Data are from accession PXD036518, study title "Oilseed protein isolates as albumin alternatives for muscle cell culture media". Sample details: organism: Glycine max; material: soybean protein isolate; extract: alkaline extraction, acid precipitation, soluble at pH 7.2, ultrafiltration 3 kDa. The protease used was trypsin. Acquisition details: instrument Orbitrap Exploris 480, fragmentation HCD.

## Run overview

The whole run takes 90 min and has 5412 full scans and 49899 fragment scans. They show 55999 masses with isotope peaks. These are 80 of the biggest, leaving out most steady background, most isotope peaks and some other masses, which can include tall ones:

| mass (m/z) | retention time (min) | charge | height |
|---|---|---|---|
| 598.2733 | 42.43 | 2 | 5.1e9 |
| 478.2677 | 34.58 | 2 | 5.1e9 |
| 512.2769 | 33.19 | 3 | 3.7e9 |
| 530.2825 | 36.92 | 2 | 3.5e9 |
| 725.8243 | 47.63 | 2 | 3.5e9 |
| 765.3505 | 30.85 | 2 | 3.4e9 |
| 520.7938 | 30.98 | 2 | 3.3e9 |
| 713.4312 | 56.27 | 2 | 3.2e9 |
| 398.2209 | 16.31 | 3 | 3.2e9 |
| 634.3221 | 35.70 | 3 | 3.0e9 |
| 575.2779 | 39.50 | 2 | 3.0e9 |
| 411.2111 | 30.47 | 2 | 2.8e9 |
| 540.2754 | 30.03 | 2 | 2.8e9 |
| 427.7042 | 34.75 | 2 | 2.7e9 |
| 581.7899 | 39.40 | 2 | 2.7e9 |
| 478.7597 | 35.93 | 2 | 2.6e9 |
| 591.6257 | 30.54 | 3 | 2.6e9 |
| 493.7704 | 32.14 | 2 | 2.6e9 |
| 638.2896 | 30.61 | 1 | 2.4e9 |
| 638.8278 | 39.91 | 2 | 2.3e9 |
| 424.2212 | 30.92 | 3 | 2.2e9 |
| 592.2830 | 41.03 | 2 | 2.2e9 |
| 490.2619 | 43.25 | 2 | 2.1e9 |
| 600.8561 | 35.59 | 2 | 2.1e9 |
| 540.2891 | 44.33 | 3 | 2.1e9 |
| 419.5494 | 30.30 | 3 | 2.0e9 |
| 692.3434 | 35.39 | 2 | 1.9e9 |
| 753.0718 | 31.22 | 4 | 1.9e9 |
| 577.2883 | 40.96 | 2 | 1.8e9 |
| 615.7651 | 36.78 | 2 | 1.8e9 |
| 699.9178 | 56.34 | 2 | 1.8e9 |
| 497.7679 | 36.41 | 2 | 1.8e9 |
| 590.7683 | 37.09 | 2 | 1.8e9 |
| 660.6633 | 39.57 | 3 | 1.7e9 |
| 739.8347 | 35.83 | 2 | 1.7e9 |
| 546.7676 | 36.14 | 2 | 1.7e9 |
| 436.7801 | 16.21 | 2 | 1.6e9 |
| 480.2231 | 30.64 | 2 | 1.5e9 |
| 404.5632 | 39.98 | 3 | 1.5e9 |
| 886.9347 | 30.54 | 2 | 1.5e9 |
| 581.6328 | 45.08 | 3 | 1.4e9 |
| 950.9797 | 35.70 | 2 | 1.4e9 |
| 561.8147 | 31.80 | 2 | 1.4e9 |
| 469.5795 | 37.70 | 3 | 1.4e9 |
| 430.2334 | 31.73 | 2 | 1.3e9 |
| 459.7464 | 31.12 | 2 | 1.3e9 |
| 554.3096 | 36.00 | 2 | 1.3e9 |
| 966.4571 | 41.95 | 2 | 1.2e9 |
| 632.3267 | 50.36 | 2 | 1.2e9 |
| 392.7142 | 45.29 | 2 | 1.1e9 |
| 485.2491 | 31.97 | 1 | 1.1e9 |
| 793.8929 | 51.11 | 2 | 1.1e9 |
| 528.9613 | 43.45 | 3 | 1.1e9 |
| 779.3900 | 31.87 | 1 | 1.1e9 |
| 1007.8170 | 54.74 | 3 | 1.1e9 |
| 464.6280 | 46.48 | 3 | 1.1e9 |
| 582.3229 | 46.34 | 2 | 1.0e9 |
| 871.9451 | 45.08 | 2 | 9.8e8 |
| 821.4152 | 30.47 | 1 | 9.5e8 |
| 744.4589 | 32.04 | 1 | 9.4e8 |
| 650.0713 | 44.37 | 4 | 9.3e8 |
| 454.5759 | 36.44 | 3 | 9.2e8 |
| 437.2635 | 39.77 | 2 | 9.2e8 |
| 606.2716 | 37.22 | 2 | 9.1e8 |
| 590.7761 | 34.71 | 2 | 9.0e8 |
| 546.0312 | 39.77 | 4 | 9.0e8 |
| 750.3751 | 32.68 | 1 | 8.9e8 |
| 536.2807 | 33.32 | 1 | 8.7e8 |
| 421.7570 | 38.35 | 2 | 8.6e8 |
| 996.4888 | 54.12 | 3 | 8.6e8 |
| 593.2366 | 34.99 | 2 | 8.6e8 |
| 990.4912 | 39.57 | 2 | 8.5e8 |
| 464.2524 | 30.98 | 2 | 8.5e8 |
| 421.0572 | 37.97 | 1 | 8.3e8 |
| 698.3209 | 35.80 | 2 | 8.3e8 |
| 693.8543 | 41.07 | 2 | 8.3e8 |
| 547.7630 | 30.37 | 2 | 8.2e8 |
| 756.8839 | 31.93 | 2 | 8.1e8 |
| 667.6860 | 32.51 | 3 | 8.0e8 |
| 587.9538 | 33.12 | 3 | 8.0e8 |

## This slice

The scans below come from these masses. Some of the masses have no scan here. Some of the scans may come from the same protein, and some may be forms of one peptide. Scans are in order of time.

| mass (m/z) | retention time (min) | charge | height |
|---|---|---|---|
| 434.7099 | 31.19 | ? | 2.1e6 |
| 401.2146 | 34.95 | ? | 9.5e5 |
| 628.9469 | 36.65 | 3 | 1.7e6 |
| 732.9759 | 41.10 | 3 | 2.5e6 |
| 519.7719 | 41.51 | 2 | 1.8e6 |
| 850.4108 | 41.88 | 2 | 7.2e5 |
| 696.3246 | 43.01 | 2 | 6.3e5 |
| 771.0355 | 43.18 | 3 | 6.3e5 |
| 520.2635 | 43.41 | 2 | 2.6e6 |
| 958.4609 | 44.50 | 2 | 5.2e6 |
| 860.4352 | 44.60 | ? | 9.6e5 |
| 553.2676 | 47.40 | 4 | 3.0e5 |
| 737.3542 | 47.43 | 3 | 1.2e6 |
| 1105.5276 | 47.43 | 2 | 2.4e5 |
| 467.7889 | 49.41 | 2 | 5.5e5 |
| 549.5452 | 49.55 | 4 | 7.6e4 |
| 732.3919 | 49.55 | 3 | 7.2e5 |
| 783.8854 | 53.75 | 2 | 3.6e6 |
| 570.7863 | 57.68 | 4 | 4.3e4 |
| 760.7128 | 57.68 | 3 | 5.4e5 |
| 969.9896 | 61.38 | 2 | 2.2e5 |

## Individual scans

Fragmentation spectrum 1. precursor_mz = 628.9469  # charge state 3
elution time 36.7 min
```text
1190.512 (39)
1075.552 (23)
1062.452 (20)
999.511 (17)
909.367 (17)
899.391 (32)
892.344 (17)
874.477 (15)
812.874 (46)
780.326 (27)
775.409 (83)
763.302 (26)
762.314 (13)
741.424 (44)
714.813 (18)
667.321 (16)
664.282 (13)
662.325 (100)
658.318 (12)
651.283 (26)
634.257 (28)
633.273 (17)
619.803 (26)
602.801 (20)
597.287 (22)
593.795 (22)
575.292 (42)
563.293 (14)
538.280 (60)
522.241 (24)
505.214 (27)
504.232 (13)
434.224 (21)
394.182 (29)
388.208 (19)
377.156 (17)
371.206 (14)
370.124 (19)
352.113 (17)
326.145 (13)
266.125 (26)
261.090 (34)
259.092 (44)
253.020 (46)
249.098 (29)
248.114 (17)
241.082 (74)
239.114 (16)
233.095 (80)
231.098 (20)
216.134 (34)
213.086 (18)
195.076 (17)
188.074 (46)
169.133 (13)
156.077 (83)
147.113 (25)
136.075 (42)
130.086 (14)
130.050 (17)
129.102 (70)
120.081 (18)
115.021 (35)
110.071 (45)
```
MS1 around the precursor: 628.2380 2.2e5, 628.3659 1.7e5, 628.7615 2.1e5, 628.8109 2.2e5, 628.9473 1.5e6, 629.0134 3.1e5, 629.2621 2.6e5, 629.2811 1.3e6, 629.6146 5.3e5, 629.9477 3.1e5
Possible identities:
* MEPVTHGAYGGGMYGTEK (near certain)
From: Uncharacterized protein (LOC100788468, I1JSX0)
Labelled peaks:
110.071 immonium H
129.102 y1-H2O
130.086 y1-NH3
136.075 immonium Y
147.113 y1
233.095 a2
261.090 b2
266.125 internal HGA
434.224 y4
563.293 internal PVTHGA
597.287 y5
714.813 y14++
812.874 y16++
899.391 y9
1062.452 y10
1190.512 y12

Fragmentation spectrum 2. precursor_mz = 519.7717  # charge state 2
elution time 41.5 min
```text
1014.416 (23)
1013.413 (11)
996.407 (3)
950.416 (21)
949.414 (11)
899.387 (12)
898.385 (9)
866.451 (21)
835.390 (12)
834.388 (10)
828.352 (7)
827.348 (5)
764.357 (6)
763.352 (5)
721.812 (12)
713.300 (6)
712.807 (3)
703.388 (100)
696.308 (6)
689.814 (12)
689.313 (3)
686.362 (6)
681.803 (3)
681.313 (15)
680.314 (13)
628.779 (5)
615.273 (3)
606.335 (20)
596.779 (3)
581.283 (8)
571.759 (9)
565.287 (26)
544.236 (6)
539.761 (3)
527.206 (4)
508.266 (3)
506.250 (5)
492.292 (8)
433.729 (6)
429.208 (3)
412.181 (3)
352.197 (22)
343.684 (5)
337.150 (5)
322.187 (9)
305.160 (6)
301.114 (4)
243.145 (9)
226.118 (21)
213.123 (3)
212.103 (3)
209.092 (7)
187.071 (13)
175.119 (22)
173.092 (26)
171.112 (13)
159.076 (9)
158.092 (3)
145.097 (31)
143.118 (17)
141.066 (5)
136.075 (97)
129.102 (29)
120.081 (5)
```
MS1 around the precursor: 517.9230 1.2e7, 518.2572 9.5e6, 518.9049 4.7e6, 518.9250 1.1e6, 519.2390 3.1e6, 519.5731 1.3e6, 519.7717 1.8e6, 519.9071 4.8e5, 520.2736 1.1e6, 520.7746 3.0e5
Possible identities:
* TAYPNGFIR (very likely)
From: Ribulose bisphosphate carboxylase small subunit, chloroplastic 1 (RBCS1, P00865) (or a close relative)
Labelled peaks:
120.081 immonium F
136.075 immonium Y
145.097 a2
158.092 y1-NH3
173.092 b2
175.119 y1
212.103 internal PN
343.684 y6-NH3++
352.197 y6++
433.729 y7++
492.292 y4
606.335 y5
686.362 y6-NH3
703.388 y6
866.451 y7
Another precursor seems to contribute: IGENKDAM(ox)DGWFR (3+), giving b2 171.112, y2 322.187, y3 508.266, y4 565.287, y5 680.314, y6 827.348, y7 898.385, y8 1013.413

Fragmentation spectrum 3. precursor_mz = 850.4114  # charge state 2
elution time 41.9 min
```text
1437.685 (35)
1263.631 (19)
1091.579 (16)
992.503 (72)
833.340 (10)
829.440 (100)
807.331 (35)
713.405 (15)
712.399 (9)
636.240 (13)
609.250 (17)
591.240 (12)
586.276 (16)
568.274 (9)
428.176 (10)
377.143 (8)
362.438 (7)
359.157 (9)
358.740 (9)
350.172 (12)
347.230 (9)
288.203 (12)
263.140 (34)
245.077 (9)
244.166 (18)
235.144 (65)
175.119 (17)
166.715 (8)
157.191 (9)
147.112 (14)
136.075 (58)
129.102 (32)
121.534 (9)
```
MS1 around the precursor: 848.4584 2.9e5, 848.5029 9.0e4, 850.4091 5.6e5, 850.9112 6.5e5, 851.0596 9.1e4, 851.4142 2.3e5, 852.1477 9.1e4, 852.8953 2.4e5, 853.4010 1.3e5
Possible identities:
* VYSSGDVYPSSSNLPK (near certain)
From: Tripeptidyl-peptidase 2 (GLYMA_09G137200, A0A0R0I854)
Labelled peaks:
129.102 y1-H2O
136.075 immonium Y
147.112 y1
235.144 a2
244.166 y2
263.140 b2
350.172 b3
359.157 internal SGDV
591.240 b6-H2O
609.250 b6
829.440 y8
992.503 y9
1091.579 y10
1263.631 y12
1437.685 y14

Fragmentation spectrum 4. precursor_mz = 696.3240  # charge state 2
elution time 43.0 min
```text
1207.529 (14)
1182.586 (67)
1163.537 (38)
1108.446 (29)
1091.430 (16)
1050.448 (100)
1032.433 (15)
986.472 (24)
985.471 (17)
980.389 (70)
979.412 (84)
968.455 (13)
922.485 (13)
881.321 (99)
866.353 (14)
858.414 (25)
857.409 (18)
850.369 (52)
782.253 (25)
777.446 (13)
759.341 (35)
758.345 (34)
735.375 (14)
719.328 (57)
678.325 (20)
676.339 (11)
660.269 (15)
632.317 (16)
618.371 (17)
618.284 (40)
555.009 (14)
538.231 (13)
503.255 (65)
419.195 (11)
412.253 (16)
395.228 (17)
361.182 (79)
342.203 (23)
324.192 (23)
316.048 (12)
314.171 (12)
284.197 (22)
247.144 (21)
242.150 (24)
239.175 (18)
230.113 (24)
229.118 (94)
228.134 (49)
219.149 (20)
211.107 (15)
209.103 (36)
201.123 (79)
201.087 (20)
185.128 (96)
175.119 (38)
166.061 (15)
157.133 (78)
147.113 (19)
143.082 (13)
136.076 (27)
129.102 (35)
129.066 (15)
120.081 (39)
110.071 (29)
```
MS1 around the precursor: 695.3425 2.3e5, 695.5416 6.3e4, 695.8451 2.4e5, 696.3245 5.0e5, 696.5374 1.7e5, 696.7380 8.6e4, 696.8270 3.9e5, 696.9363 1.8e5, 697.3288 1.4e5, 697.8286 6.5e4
Possible identities:
* EVLAEMTDGGVDR (near certain)
From: alcohol dehydrogenase (LOC107911677, A0A1U8K241, Gossypium hirsutum)
Labelled peaks:
175.119 y1
201.123 a2
211.107 b2-H2O
229.118 b2
284.197 internal VLA
314.171 internal LAE
324.192 b3-H2O
342.203 b3
395.228 b4-H2O
503.255 y5
618.284 y6
719.328 y7
850.369 y8
979.412 y9
1032.433 y10-H2O
1050.448 y10
1163.537 y11

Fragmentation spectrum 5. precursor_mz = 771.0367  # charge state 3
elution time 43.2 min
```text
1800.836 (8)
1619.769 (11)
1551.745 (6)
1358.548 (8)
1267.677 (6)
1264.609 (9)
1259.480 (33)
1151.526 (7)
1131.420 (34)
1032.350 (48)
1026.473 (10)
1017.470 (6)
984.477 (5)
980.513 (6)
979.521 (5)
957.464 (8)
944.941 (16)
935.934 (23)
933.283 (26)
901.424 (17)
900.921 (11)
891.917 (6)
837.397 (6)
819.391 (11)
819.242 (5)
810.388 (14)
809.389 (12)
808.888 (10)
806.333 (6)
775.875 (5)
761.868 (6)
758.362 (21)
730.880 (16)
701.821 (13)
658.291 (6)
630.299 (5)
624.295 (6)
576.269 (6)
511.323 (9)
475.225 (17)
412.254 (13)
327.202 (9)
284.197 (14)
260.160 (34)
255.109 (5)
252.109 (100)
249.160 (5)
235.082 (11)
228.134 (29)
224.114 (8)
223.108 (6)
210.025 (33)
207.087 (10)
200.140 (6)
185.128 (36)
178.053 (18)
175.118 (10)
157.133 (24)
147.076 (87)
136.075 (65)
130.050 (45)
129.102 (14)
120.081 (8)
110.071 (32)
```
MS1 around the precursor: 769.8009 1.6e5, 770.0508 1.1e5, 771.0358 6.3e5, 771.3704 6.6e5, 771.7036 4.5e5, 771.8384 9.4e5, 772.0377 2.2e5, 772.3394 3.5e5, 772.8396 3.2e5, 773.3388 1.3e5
Possible identities:
* HNPPPSTGDRDLDITGQSYIQ (near certain)
From: Uncharacterized protein (LOC100788468, I1JSX0)
Labelled peaks:
110.071 immonium H
130.050 y1-NH3
136.075 immonium Y
147.076 y1
224.114 a2
235.082 b2-NH3
252.109 b2
260.160 y2
630.299 b6
701.821 b13++
758.362 b14++
808.888 b15++
809.389 b15++ isotope
837.397 b16++
901.424 b17++
935.934 b18-H2O++
944.941 b18++
1017.470 b19-H2O++
1026.473 b19++

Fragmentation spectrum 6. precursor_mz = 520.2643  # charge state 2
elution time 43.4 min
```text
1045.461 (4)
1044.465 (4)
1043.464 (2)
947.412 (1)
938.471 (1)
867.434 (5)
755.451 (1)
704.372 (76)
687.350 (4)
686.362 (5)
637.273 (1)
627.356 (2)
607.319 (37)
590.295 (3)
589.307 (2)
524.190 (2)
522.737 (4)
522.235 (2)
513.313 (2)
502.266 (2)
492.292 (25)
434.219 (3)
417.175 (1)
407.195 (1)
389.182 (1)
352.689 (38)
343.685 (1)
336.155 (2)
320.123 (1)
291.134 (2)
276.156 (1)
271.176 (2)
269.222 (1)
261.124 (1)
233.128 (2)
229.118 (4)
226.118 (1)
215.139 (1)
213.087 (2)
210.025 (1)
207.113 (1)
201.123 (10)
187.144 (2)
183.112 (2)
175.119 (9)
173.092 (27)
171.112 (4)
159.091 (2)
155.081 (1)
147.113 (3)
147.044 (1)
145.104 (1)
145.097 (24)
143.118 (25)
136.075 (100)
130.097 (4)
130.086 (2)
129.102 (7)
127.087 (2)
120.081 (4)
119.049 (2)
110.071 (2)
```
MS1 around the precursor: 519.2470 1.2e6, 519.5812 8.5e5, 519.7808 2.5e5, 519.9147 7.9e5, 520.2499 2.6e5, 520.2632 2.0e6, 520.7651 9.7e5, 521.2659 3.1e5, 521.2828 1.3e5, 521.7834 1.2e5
Compared with scan 2, this peptide measures about 0.99 Da heavier. The peaks in common include that scan's b2, y1 and y4. Shifted by that mass, divided by the ion's charge: scan 2's y5 to 607.319, y6 to 704.372, y6++ to 352.689, y7 to 867.434, y7++ to 434.219.
Possible identities:
* TAYPN(deam)GFIR (near certain)
From: Ribulose bisphosphate carboxylase small subunit, chloroplastic 1 (RBCS1, P00865) (or a close relative)
Labelled peaks:
120.081 immonium F
136.075 immonium Y
145.097 a2
155.081 b2-H2O
173.092 b2
175.119 y1
213.087 internal PN(deam)
233.128 internal YP-CO
261.124 internal YP
271.176 y2-NH3
320.123 internal N(deam)GF
336.155 b3
352.689 y6++
417.175 internal PN(deam)GF
434.219 y7++
492.292 y4
590.295 y5-NH3
607.319 y5
687.350 y6-NH3
704.372 y6
867.434 y7
938.471 y8

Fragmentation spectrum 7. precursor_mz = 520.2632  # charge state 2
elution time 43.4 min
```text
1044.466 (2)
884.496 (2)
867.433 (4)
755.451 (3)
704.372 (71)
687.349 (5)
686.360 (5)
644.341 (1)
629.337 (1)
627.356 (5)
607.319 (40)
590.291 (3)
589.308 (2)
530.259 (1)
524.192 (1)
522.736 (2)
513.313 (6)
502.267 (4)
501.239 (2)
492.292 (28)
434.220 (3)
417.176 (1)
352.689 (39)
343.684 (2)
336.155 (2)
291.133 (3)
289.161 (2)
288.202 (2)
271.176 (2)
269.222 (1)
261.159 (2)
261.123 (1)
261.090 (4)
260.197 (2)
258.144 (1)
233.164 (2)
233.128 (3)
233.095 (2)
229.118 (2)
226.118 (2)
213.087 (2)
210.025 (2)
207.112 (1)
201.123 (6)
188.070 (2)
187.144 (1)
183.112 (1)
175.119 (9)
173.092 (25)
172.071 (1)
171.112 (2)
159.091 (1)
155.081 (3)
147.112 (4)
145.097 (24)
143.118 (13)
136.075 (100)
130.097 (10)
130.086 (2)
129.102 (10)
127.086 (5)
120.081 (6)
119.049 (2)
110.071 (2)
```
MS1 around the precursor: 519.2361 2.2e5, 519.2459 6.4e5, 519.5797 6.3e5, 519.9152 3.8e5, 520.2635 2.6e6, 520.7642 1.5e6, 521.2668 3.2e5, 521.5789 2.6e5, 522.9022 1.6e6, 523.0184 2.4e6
Same precursor as scan 6 and at about the same time. Recurring here: scan 6's b3, y1, y4, y5, y6, y6++, y7 and y7++.
Possible identities:
* TAYPN(deam)GFIR (near certain)
From: Ribulose bisphosphate carboxylase small subunit, chloroplastic 1 (RBCS1, P00865) (or a close relative)
Labelled peaks:
120.081 immonium F
136.075 immonium Y
145.097 a2
155.081 b2-H2O
173.092 b2
175.119 y1
213.087 internal PN(deam)
233.128 internal YP-CO
233.164 internal FI-CO
261.123 internal YP
261.159 internal FI
271.176 y2-NH3
288.202 y2
336.155 b3
352.689 y6++
417.176 internal PN(deam)GF
434.220 y7++
492.292 y4
530.259 internal PN(deam)GFI
590.291 y5-NH3
607.319 y5
687.349 y6-NH3
704.372 y6
867.433 y7

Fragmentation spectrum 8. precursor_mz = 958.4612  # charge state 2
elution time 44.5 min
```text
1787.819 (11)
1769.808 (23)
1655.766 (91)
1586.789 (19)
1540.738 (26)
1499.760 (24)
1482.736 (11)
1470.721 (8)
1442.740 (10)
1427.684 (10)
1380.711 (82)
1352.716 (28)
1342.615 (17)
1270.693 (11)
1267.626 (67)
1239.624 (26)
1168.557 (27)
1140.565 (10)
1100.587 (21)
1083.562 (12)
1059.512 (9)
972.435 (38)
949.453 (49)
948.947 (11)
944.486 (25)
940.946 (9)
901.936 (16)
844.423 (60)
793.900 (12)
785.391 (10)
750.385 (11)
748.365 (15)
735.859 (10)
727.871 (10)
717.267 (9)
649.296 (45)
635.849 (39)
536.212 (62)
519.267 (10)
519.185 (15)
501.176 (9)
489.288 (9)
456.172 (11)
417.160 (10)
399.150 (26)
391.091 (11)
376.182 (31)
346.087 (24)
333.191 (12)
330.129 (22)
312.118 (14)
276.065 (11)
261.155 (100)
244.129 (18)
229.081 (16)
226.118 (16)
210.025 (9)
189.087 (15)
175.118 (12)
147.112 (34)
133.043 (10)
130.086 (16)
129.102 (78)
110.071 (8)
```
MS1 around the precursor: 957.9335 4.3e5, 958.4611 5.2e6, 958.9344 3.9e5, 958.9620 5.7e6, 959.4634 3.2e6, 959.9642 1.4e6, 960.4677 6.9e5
Possible identities:
* (ac)-ADTSGGDAVRPVVIC(cam)DNK (near certain)
From: Uncharacterized protein (GLYMA_08G346600, A0A0R0IWK3)
Labelled peaks:
129.102 y1-H2O
130.086 y1-NH3
133.043 immonium C(cam)
147.112 y1
189.087 internal TS
229.081 b2
244.129 y2-NH3
261.155 y2
276.065 internal C(cam)D
312.118 b3-H2O
330.129 b3
376.182 y3
399.150 b4-H2O
417.160 b4
456.172 b5-H2O
519.185 y4-NH3
536.212 y4
635.849 y11++
649.296 y5
717.267 b8
748.365 y6
750.385 y14++
785.391 y15-NH3++
793.900 y15++
844.423 y16++
901.936 y17++
944.486 y8
949.453 p-H2O++
972.435 b10
1083.562 y9-NH3
1100.587 y9
1140.565 a12
1168.557 b12
1239.624 a13
1267.626 b13
1270.693 y11
1352.716 a14
1380.711 b14
1442.740 y13
1482.736 y14-NH3
1499.760 y14
1540.738 b15
1586.789 y15
1655.766 b16
1769.808 b17

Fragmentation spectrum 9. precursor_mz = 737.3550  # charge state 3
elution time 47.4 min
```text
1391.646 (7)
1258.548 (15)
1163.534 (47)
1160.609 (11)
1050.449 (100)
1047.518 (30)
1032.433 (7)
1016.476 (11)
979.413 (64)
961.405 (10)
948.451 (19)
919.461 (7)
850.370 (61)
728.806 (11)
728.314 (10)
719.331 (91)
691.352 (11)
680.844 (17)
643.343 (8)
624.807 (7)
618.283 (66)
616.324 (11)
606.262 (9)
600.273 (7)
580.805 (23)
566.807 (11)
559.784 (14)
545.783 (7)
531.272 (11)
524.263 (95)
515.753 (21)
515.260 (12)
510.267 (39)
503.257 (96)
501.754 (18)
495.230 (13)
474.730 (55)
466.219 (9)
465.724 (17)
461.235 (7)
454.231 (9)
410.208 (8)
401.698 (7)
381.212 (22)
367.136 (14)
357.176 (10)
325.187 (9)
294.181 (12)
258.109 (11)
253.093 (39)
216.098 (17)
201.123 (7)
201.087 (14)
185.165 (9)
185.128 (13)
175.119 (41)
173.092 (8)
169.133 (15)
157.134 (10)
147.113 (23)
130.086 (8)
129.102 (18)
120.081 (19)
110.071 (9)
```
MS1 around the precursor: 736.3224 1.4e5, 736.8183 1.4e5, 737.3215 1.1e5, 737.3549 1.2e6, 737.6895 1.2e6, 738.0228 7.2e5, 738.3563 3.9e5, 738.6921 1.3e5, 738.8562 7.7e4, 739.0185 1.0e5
Relative to scan 4, this peptide measures about 818.41 Da heavier. Shared peaks include that scan's y1, y5, y6, y7, y8, y9, y10 and y11. Moved by the same mass: that scan's b2 to 1047.518 (b9 here), b3 to 1160.609 (b10 here).
Possible identities:
* DHNKPVQEVLAEMTDGGVDR (near certain)
From: alcohol dehydrogenase (LOC107911677, A0A1U8K241, Gossypium hirsutum)
Labelled peaks:
110.071 immonium H
157.134 internal LA-CO
173.092 internal AE-CO
175.119 y1
185.128 internal LA
201.087 internal AE
253.093 b2
258.109 internal QE
325.187 internal PVQ
357.176 internal VQE
367.136 b3
401.698 b7-NH3++
410.208 b7++
454.231 internal PVQE
465.724 b8-H2O++
466.219 b8-NH3++
474.730 b8++
495.230 b4
503.257 y5
515.260 b9-H2O++
515.753 b9-NH3++
524.263 b9++
580.805 b10++
600.273 y6-H2O
616.324 b11++
618.283 y6
680.844 b12++
691.352 b6
719.331 y7
850.370 y8
948.451 b8
961.405 y9-H2O
979.413 y9
1032.433 y10-H2O
1047.518 b9
1050.449 y10
1160.609 b10
1163.534 y11
1391.646 y13

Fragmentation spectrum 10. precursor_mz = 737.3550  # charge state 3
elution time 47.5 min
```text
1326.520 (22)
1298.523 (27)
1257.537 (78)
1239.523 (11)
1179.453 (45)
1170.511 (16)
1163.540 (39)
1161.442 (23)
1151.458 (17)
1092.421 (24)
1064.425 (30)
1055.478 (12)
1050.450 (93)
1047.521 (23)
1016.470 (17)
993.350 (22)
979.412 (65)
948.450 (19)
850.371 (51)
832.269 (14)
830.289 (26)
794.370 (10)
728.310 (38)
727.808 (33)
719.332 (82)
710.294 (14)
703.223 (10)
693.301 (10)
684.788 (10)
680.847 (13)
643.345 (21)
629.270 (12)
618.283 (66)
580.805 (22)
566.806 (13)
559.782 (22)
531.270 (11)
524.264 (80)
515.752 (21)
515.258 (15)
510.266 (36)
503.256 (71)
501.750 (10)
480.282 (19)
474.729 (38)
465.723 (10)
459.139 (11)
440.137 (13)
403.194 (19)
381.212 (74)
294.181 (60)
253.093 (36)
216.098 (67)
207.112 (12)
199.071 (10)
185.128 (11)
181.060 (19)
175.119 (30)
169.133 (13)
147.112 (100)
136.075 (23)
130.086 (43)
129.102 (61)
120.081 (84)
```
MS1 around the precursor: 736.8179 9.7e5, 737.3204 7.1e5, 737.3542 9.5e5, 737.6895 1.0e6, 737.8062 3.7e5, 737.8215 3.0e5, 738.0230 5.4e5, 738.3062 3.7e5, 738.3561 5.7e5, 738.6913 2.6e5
Same precursor as scan 9 and at about the same time. Recurring here: that scan's y1, y5, y6, y7, y8, y9, y10 and y11.
Possible identities:
* DHNKPVQEVLAEMTDGGVDR (near certain)
From: alcohol dehydrogenase (LOC107911677, A0A1U8K241, Gossypium hirsutum)
Labelled peaks:
175.119 y1
253.093 b2
465.723 b8-H2O++
474.729 b8++
503.256 y5
515.258 b9-H2O++
515.752 b9-NH3++
524.264 b9++
580.805 b10++
618.283 y6
680.847 b12++
719.332 y7
850.371 y8
948.450 b8
979.412 y9
1047.521 b9
1050.450 y10
1163.540 y11

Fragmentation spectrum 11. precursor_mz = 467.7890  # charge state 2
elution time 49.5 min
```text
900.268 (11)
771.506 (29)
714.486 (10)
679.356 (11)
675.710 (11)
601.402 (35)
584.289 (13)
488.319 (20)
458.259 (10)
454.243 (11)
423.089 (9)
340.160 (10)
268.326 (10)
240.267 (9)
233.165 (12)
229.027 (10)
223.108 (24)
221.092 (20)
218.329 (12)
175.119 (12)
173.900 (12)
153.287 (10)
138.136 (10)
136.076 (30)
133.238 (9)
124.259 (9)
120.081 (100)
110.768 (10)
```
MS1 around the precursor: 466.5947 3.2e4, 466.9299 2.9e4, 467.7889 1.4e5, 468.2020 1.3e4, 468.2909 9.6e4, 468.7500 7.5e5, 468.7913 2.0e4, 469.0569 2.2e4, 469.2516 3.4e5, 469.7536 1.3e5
Possible identities:
* YGILLVTR (near certain)
From: Tripeptidyl-peptidase 2 (GLYMA_09G137200, A0A0R0I854)
Labelled peaks:
136.076 immonium Y
175.119 y1
221.092 b2
488.319 y4
601.402 y5
714.486 y6
771.506 y7

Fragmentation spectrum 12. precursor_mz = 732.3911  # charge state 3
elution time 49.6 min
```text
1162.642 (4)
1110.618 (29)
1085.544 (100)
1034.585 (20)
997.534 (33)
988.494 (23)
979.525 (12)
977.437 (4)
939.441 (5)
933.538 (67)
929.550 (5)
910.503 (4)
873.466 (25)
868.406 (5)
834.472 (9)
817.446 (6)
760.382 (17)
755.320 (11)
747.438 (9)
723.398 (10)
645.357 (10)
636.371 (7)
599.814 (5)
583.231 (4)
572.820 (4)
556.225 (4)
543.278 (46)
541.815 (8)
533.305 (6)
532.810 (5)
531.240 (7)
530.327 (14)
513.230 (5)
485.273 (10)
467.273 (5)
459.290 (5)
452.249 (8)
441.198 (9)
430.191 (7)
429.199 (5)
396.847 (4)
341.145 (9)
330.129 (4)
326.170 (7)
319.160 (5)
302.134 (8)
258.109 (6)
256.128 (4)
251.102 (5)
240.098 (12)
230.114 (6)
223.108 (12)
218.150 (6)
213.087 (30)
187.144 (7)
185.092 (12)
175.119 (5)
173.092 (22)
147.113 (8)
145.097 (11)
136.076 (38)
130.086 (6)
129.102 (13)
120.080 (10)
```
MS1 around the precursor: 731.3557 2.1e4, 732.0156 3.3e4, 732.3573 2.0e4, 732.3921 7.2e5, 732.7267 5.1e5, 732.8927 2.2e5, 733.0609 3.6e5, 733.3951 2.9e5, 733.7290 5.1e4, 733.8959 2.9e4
Possible identities:
* KKFETLSYLPDLDDAQLAK (near certain)
From: Ribulose bisphosphate carboxylase small subunit, chloroplastic 1 (RBCS1, P00865) (or a close relative)
Labelled peaks:
120.080 immonium F
129.102 b2++
130.086 y1-NH3
136.076 immonium Y
147.113 y1
185.092 internal PD-CO
213.087 internal PD
218.150 y2
223.108 internal SY-CO
251.102 internal SY
326.170 internal LPD
441.198 internal PDLD
459.290 y4
530.327 y5
533.305 b4
543.278 y10++
556.225 internal PDLDD
599.814 y11++
645.357 y6
747.438 b6
760.382 y7
817.446 b7-NH3
834.472 b7
873.466 y8
979.525 b8-H2O
988.494 y9
997.534 b8
1085.544 y10
1110.618 b9

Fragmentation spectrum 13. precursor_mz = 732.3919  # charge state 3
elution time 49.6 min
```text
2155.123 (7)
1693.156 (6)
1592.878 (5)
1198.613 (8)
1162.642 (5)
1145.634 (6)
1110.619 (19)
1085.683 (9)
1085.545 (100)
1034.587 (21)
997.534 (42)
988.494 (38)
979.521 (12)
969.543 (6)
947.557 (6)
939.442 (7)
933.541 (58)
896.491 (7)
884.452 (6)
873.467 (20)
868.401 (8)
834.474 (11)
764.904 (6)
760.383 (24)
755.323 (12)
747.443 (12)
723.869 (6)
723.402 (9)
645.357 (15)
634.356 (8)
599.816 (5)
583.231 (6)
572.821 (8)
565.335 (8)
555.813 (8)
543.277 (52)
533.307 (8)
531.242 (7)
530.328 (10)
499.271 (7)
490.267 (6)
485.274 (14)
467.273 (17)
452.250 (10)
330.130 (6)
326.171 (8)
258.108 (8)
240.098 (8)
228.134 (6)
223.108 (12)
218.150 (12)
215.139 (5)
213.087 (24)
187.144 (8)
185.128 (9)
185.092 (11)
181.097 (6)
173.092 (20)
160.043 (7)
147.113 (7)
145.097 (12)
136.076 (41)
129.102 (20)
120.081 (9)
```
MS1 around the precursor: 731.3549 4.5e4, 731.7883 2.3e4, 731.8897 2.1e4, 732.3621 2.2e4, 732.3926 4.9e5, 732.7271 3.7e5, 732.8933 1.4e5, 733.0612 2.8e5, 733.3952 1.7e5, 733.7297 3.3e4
The same precursor as scan 12 and at about the same time. Shared peaks include that scan's y5, y6, y7, y8, y9, y10, y10++ and y11++.
Possible identities:
* KKFETLSYLPDLDDAQLAK (near certain)
From: Ribulose bisphosphate carboxylase small subunit, chloroplastic 1 (RBCS1, P00865) (or a close relative)
Labelled peaks:
120.081 immonium F
129.102 b2++
136.076 immonium Y
147.113 y1
185.092 internal PD-CO
185.128 internal LA
187.144 internal TL-CO
213.087 internal PD
215.139 internal TL
218.150 y2
326.171 internal LPD
490.267 b8-H2O++
499.271 b8++
530.328 y5
533.307 b4
543.277 y10++
555.813 b9++
599.816 y11++
634.356 b5
645.357 y6
747.443 b6
760.383 y7
834.474 b7
873.467 y8
969.543 a8
979.521 b8-H2O
988.494 y9
997.534 b8
1085.545 y10
1110.619 b9

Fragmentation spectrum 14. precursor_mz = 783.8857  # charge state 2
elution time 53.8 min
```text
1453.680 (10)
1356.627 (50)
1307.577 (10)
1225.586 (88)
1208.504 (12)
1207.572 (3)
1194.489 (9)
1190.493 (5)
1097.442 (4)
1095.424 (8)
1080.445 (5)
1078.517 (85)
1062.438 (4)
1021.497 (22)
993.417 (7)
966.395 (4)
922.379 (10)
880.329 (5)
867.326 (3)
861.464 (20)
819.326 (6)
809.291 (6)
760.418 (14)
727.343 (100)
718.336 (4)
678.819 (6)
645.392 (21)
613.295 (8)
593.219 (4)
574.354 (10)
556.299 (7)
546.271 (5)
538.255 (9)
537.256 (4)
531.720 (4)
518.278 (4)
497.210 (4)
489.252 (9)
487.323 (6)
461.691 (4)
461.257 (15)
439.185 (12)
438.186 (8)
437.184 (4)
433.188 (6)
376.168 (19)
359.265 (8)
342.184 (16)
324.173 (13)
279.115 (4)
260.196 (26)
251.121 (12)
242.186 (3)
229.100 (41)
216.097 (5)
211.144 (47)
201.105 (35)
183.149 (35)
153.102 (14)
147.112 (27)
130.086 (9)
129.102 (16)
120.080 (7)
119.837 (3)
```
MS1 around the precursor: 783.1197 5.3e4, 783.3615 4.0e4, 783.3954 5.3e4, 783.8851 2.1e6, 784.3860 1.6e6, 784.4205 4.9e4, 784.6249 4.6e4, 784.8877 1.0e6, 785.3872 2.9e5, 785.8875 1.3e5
Possible identities:
* LPMFGC(cam)TDASQVLK (near certain)
From: Ribulose bisphosphate carboxylase small subunit, chloroplastic 1 (RBCS1, P00865) (or a close relative)
Labelled peaks:
120.080 immonium F
129.102 y1-H2O
130.086 y1-NH3
147.112 y1
183.149 a2
201.105 internal PM-CO
211.144 b2
216.097 internal SQ
229.100 internal PM
242.186 y2-H2O
251.121 internal MF-CO
260.196 y2
279.115 internal MF
324.173 b3-H2O
342.184 b3
359.265 y3
376.168 internal PMF
433.188 internal PMFG
461.257 a4
487.323 y4
489.252 b4
518.278 a5
546.271 b5
574.354 y5
593.219 internal PMFGC(cam)
613.295 y11++
645.392 y6
678.819 y12++
718.336 y13-H2O++
727.343 y13++
760.418 y7
861.464 y8
922.379 b8
993.417 b9
1021.497 y9
1062.438 b10-H2O
1078.517 y10
1080.445 b10
1190.493 b11-H2O
1207.572 y11-H2O
1208.504 b11
1225.586 y11
1307.577 b12
1356.627 y12
1453.680 y13

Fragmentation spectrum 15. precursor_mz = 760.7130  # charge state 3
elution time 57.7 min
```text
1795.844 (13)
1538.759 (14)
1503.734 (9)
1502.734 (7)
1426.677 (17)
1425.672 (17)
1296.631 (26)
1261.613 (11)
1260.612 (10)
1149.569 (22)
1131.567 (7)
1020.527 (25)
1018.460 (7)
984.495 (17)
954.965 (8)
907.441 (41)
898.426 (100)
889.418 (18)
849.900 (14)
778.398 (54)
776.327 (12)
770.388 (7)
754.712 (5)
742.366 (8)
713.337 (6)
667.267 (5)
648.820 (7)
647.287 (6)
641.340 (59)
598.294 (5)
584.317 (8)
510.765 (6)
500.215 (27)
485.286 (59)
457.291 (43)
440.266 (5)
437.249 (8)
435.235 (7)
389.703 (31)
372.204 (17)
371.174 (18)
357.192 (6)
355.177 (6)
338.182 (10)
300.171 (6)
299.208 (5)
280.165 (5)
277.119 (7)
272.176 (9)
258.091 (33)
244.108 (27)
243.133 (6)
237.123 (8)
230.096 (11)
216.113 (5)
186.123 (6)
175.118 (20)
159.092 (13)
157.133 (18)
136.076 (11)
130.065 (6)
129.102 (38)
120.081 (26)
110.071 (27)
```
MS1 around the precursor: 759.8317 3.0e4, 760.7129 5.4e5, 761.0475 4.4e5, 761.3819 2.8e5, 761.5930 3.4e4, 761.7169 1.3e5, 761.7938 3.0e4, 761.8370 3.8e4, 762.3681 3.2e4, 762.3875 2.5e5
Possible identities:
* KGWIPC(cam)LEFELEHGFVYR (near certain)
From: Ribulose bisphosphate carboxylase small subunit, chloroplastic 1 (RBCS1, P00865) (or a close relative)
Labelled peaks:
110.071 immonium H
120.081 immonium F
136.076 immonium Y
159.092 immonium W
175.118 y1
186.123 b2
216.113 internal GW-CO
230.096 internal PC(cam)-CO
243.133 internal LE
244.108 internal GW
258.091 internal PC(cam)
272.176 internal WI-CO
277.119 internal EF
300.171 internal WI
338.182 y2
355.177 b3-NH3
357.192 internal GWI
371.174 internal IPC(cam)
372.204 b3
389.703 y6++
437.249 y3
457.291 a4
485.286 b4
500.215 internal PC(cam)LE
510.765 y8++
584.317 y4
641.340 y5
647.287 internal PC(cam)LEF
648.820 y10++
713.337 y11++
742.366 b6
754.712 p-H2O+++
776.327 internal PC(cam)LEFE
778.398 y6
849.900 y13++
898.426 y14++
907.441 y7
954.965 y15++
984.495 b8
1020.527 y8
1131.567 b9
1149.569 y9
1260.612 b10
1261.613 b10 isotope
1296.631 y10
1425.672 y11
1426.677 y11 isotope
1502.734 b12
1503.734 b12 isotope
1538.759 y12
1795.844 y14

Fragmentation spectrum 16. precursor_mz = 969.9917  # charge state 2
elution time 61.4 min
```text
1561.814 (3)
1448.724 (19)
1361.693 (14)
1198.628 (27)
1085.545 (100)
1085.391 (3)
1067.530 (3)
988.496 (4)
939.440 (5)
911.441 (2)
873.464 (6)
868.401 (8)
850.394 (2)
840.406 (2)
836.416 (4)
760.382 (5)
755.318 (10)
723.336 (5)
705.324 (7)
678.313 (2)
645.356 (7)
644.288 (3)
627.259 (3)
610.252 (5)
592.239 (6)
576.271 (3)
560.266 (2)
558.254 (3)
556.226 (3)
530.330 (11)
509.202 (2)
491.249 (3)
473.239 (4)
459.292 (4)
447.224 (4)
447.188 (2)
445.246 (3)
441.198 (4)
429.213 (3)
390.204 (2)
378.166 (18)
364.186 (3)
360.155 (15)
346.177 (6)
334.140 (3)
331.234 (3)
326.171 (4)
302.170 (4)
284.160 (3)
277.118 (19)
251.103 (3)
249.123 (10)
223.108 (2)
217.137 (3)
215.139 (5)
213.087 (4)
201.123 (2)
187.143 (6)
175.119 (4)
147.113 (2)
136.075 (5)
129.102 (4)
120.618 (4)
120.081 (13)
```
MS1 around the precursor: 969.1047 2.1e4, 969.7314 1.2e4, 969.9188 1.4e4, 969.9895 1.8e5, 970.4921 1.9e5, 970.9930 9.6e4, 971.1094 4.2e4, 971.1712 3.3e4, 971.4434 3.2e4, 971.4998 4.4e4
Relative to scan 12, the neutral mass is about 256.18 Da lighter. Recurring here: that scan's y1, y4, y5, y6, y7, y8, y9 and y10. Shifted by that mass: scan 12's b4 to 277.118 (b2 here), b6 to 491.249 (b4 here).
Possible identities:
* FETLSYLPDLDDAQLAK (near certain)
From: Ribulose bisphosphate carboxylase small subunit, chloroplastic 1 (RBCS1, P00865) (or a close relative)
Labelled peaks:
120.081 immonium F
129.102 y1-H2O
136.075 immonium Y
147.113 y1
187.143 internal TL-CO
201.123 y2-NH3
213.087 internal PD
215.139 internal TL
223.108 internal SY-CO
249.123 a2
251.103 internal SY
277.118 b2
284.160 internal TLS-H2O
302.170 internal TLS
326.171 internal LPD
331.234 y3
346.177 internal LSY-H2O
360.155 b3-H2O
364.186 internal LSY
378.166 b3
441.198 internal PDLD
459.292 y4
473.239 b4-H2O
491.249 b4
530.330 y5
556.226 internal PDLDD
560.266 b5-H2O
627.259 internal PDLDDA
645.356 y6
723.336 b6-H2O
760.382 y7
836.416 b7-H2O
873.464 y8
988.496 y9
1067.530 y10-H2O
1085.545 y10
1198.628 y11
1361.693 y12
1448.724 y13
1561.814 y14

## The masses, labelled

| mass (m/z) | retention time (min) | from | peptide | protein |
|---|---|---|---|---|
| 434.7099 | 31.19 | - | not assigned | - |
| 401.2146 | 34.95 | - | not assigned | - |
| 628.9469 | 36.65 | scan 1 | MEPVTHGAYGGGMYGTEK | Uncharacterized protein (I1JSX0) |
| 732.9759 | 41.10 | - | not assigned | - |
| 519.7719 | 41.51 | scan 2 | TAYPNGFIR | RBCS1 (or a close relative) |
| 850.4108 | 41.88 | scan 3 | VYSSGDVYPSSSNLPK | Tripeptidyl-peptidase 2 (A0A0R0I854) |
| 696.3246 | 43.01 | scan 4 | EVLAEMTDGGVDR | alcohol dehydrogenase (A0A1U8K241) |
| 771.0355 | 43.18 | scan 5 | HNPPPSTGDRDLDITGQSYIQ | Uncharacterized protein (I1JSX0) |
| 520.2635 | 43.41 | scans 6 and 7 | TAYPN(deam)GFIR | RBCS1 (or a close relative) |
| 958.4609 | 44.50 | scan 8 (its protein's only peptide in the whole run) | (ac)-ADTSGGDAVRPVVIC(cam)DNK | Uncharacterized protein (A0A0R0IWK3) (rests on one peptide) |
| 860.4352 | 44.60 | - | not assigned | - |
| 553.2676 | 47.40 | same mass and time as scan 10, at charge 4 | DHNKPVQEVLAEMTDGGVDR | alcohol dehydrogenase (A0A1U8K241) |
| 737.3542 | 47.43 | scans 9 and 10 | DHNKPVQEVLAEMTDGGVDR | alcohol dehydrogenase (A0A1U8K241) |
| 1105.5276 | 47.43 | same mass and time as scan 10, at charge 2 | DHNKPVQEVLAEMTDGGVDR | alcohol dehydrogenase (A0A1U8K241) |
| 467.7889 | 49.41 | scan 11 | YGILLVTR | Tripeptidyl-peptidase 2 (A0A0R0I854) |
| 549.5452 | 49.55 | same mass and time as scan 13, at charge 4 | KKFETLSYLPDLDDAQLAK | RBCS1 (or a close relative) |
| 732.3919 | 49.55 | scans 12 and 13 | KKFETLSYLPDLDDAQLAK | RBCS1 (or a close relative) |
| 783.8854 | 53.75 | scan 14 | LPMFGC(cam)TDASQVLK | RBCS1 (or a close relative) |
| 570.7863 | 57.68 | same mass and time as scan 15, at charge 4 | KGWIPC(cam)LEFELEHGFVYR | RBCS1 (or a close relative) |
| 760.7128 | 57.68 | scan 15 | KGWIPC(cam)LEFELEHGFVYR | RBCS1 (or a close relative) |
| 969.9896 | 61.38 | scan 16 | FETLSYLPDLDDAQLAK | RBCS1 (or a close relative) |

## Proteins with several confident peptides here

- Scans 1 and 5: 2 peptides of Uncharacterized protein (LOC100788468, I1JSX0). These scans cover residues 34-51 and 81-101 of its 101 residues.
- Scans 2, 6, 7, 12, 13, 14, 15 and 16: 5 peptides of Ribulose bisphosphate carboxylase small subunit, chloroplastic 1 (RBCS1, P00865). These scans cover residues 65-83, 91-108, 127-140 and 147-155 of its 178 residues. Each could also come from a close relative.
- Scans 3 and 11: 2 peptides of Tripeptidyl-peptidase 2 (GLYMA_09G137200, A0A0R0I854). These scans cover residues 912-927 and 1202-1209 of its 1273 residues.
- Scans 4, 9 and 10: 2 peptides of alcohol dehydrogenase (LOC107911677, A0A1U8K241, Gossypium hirsutum). These scans cover residues 310-329 of its 441 residues.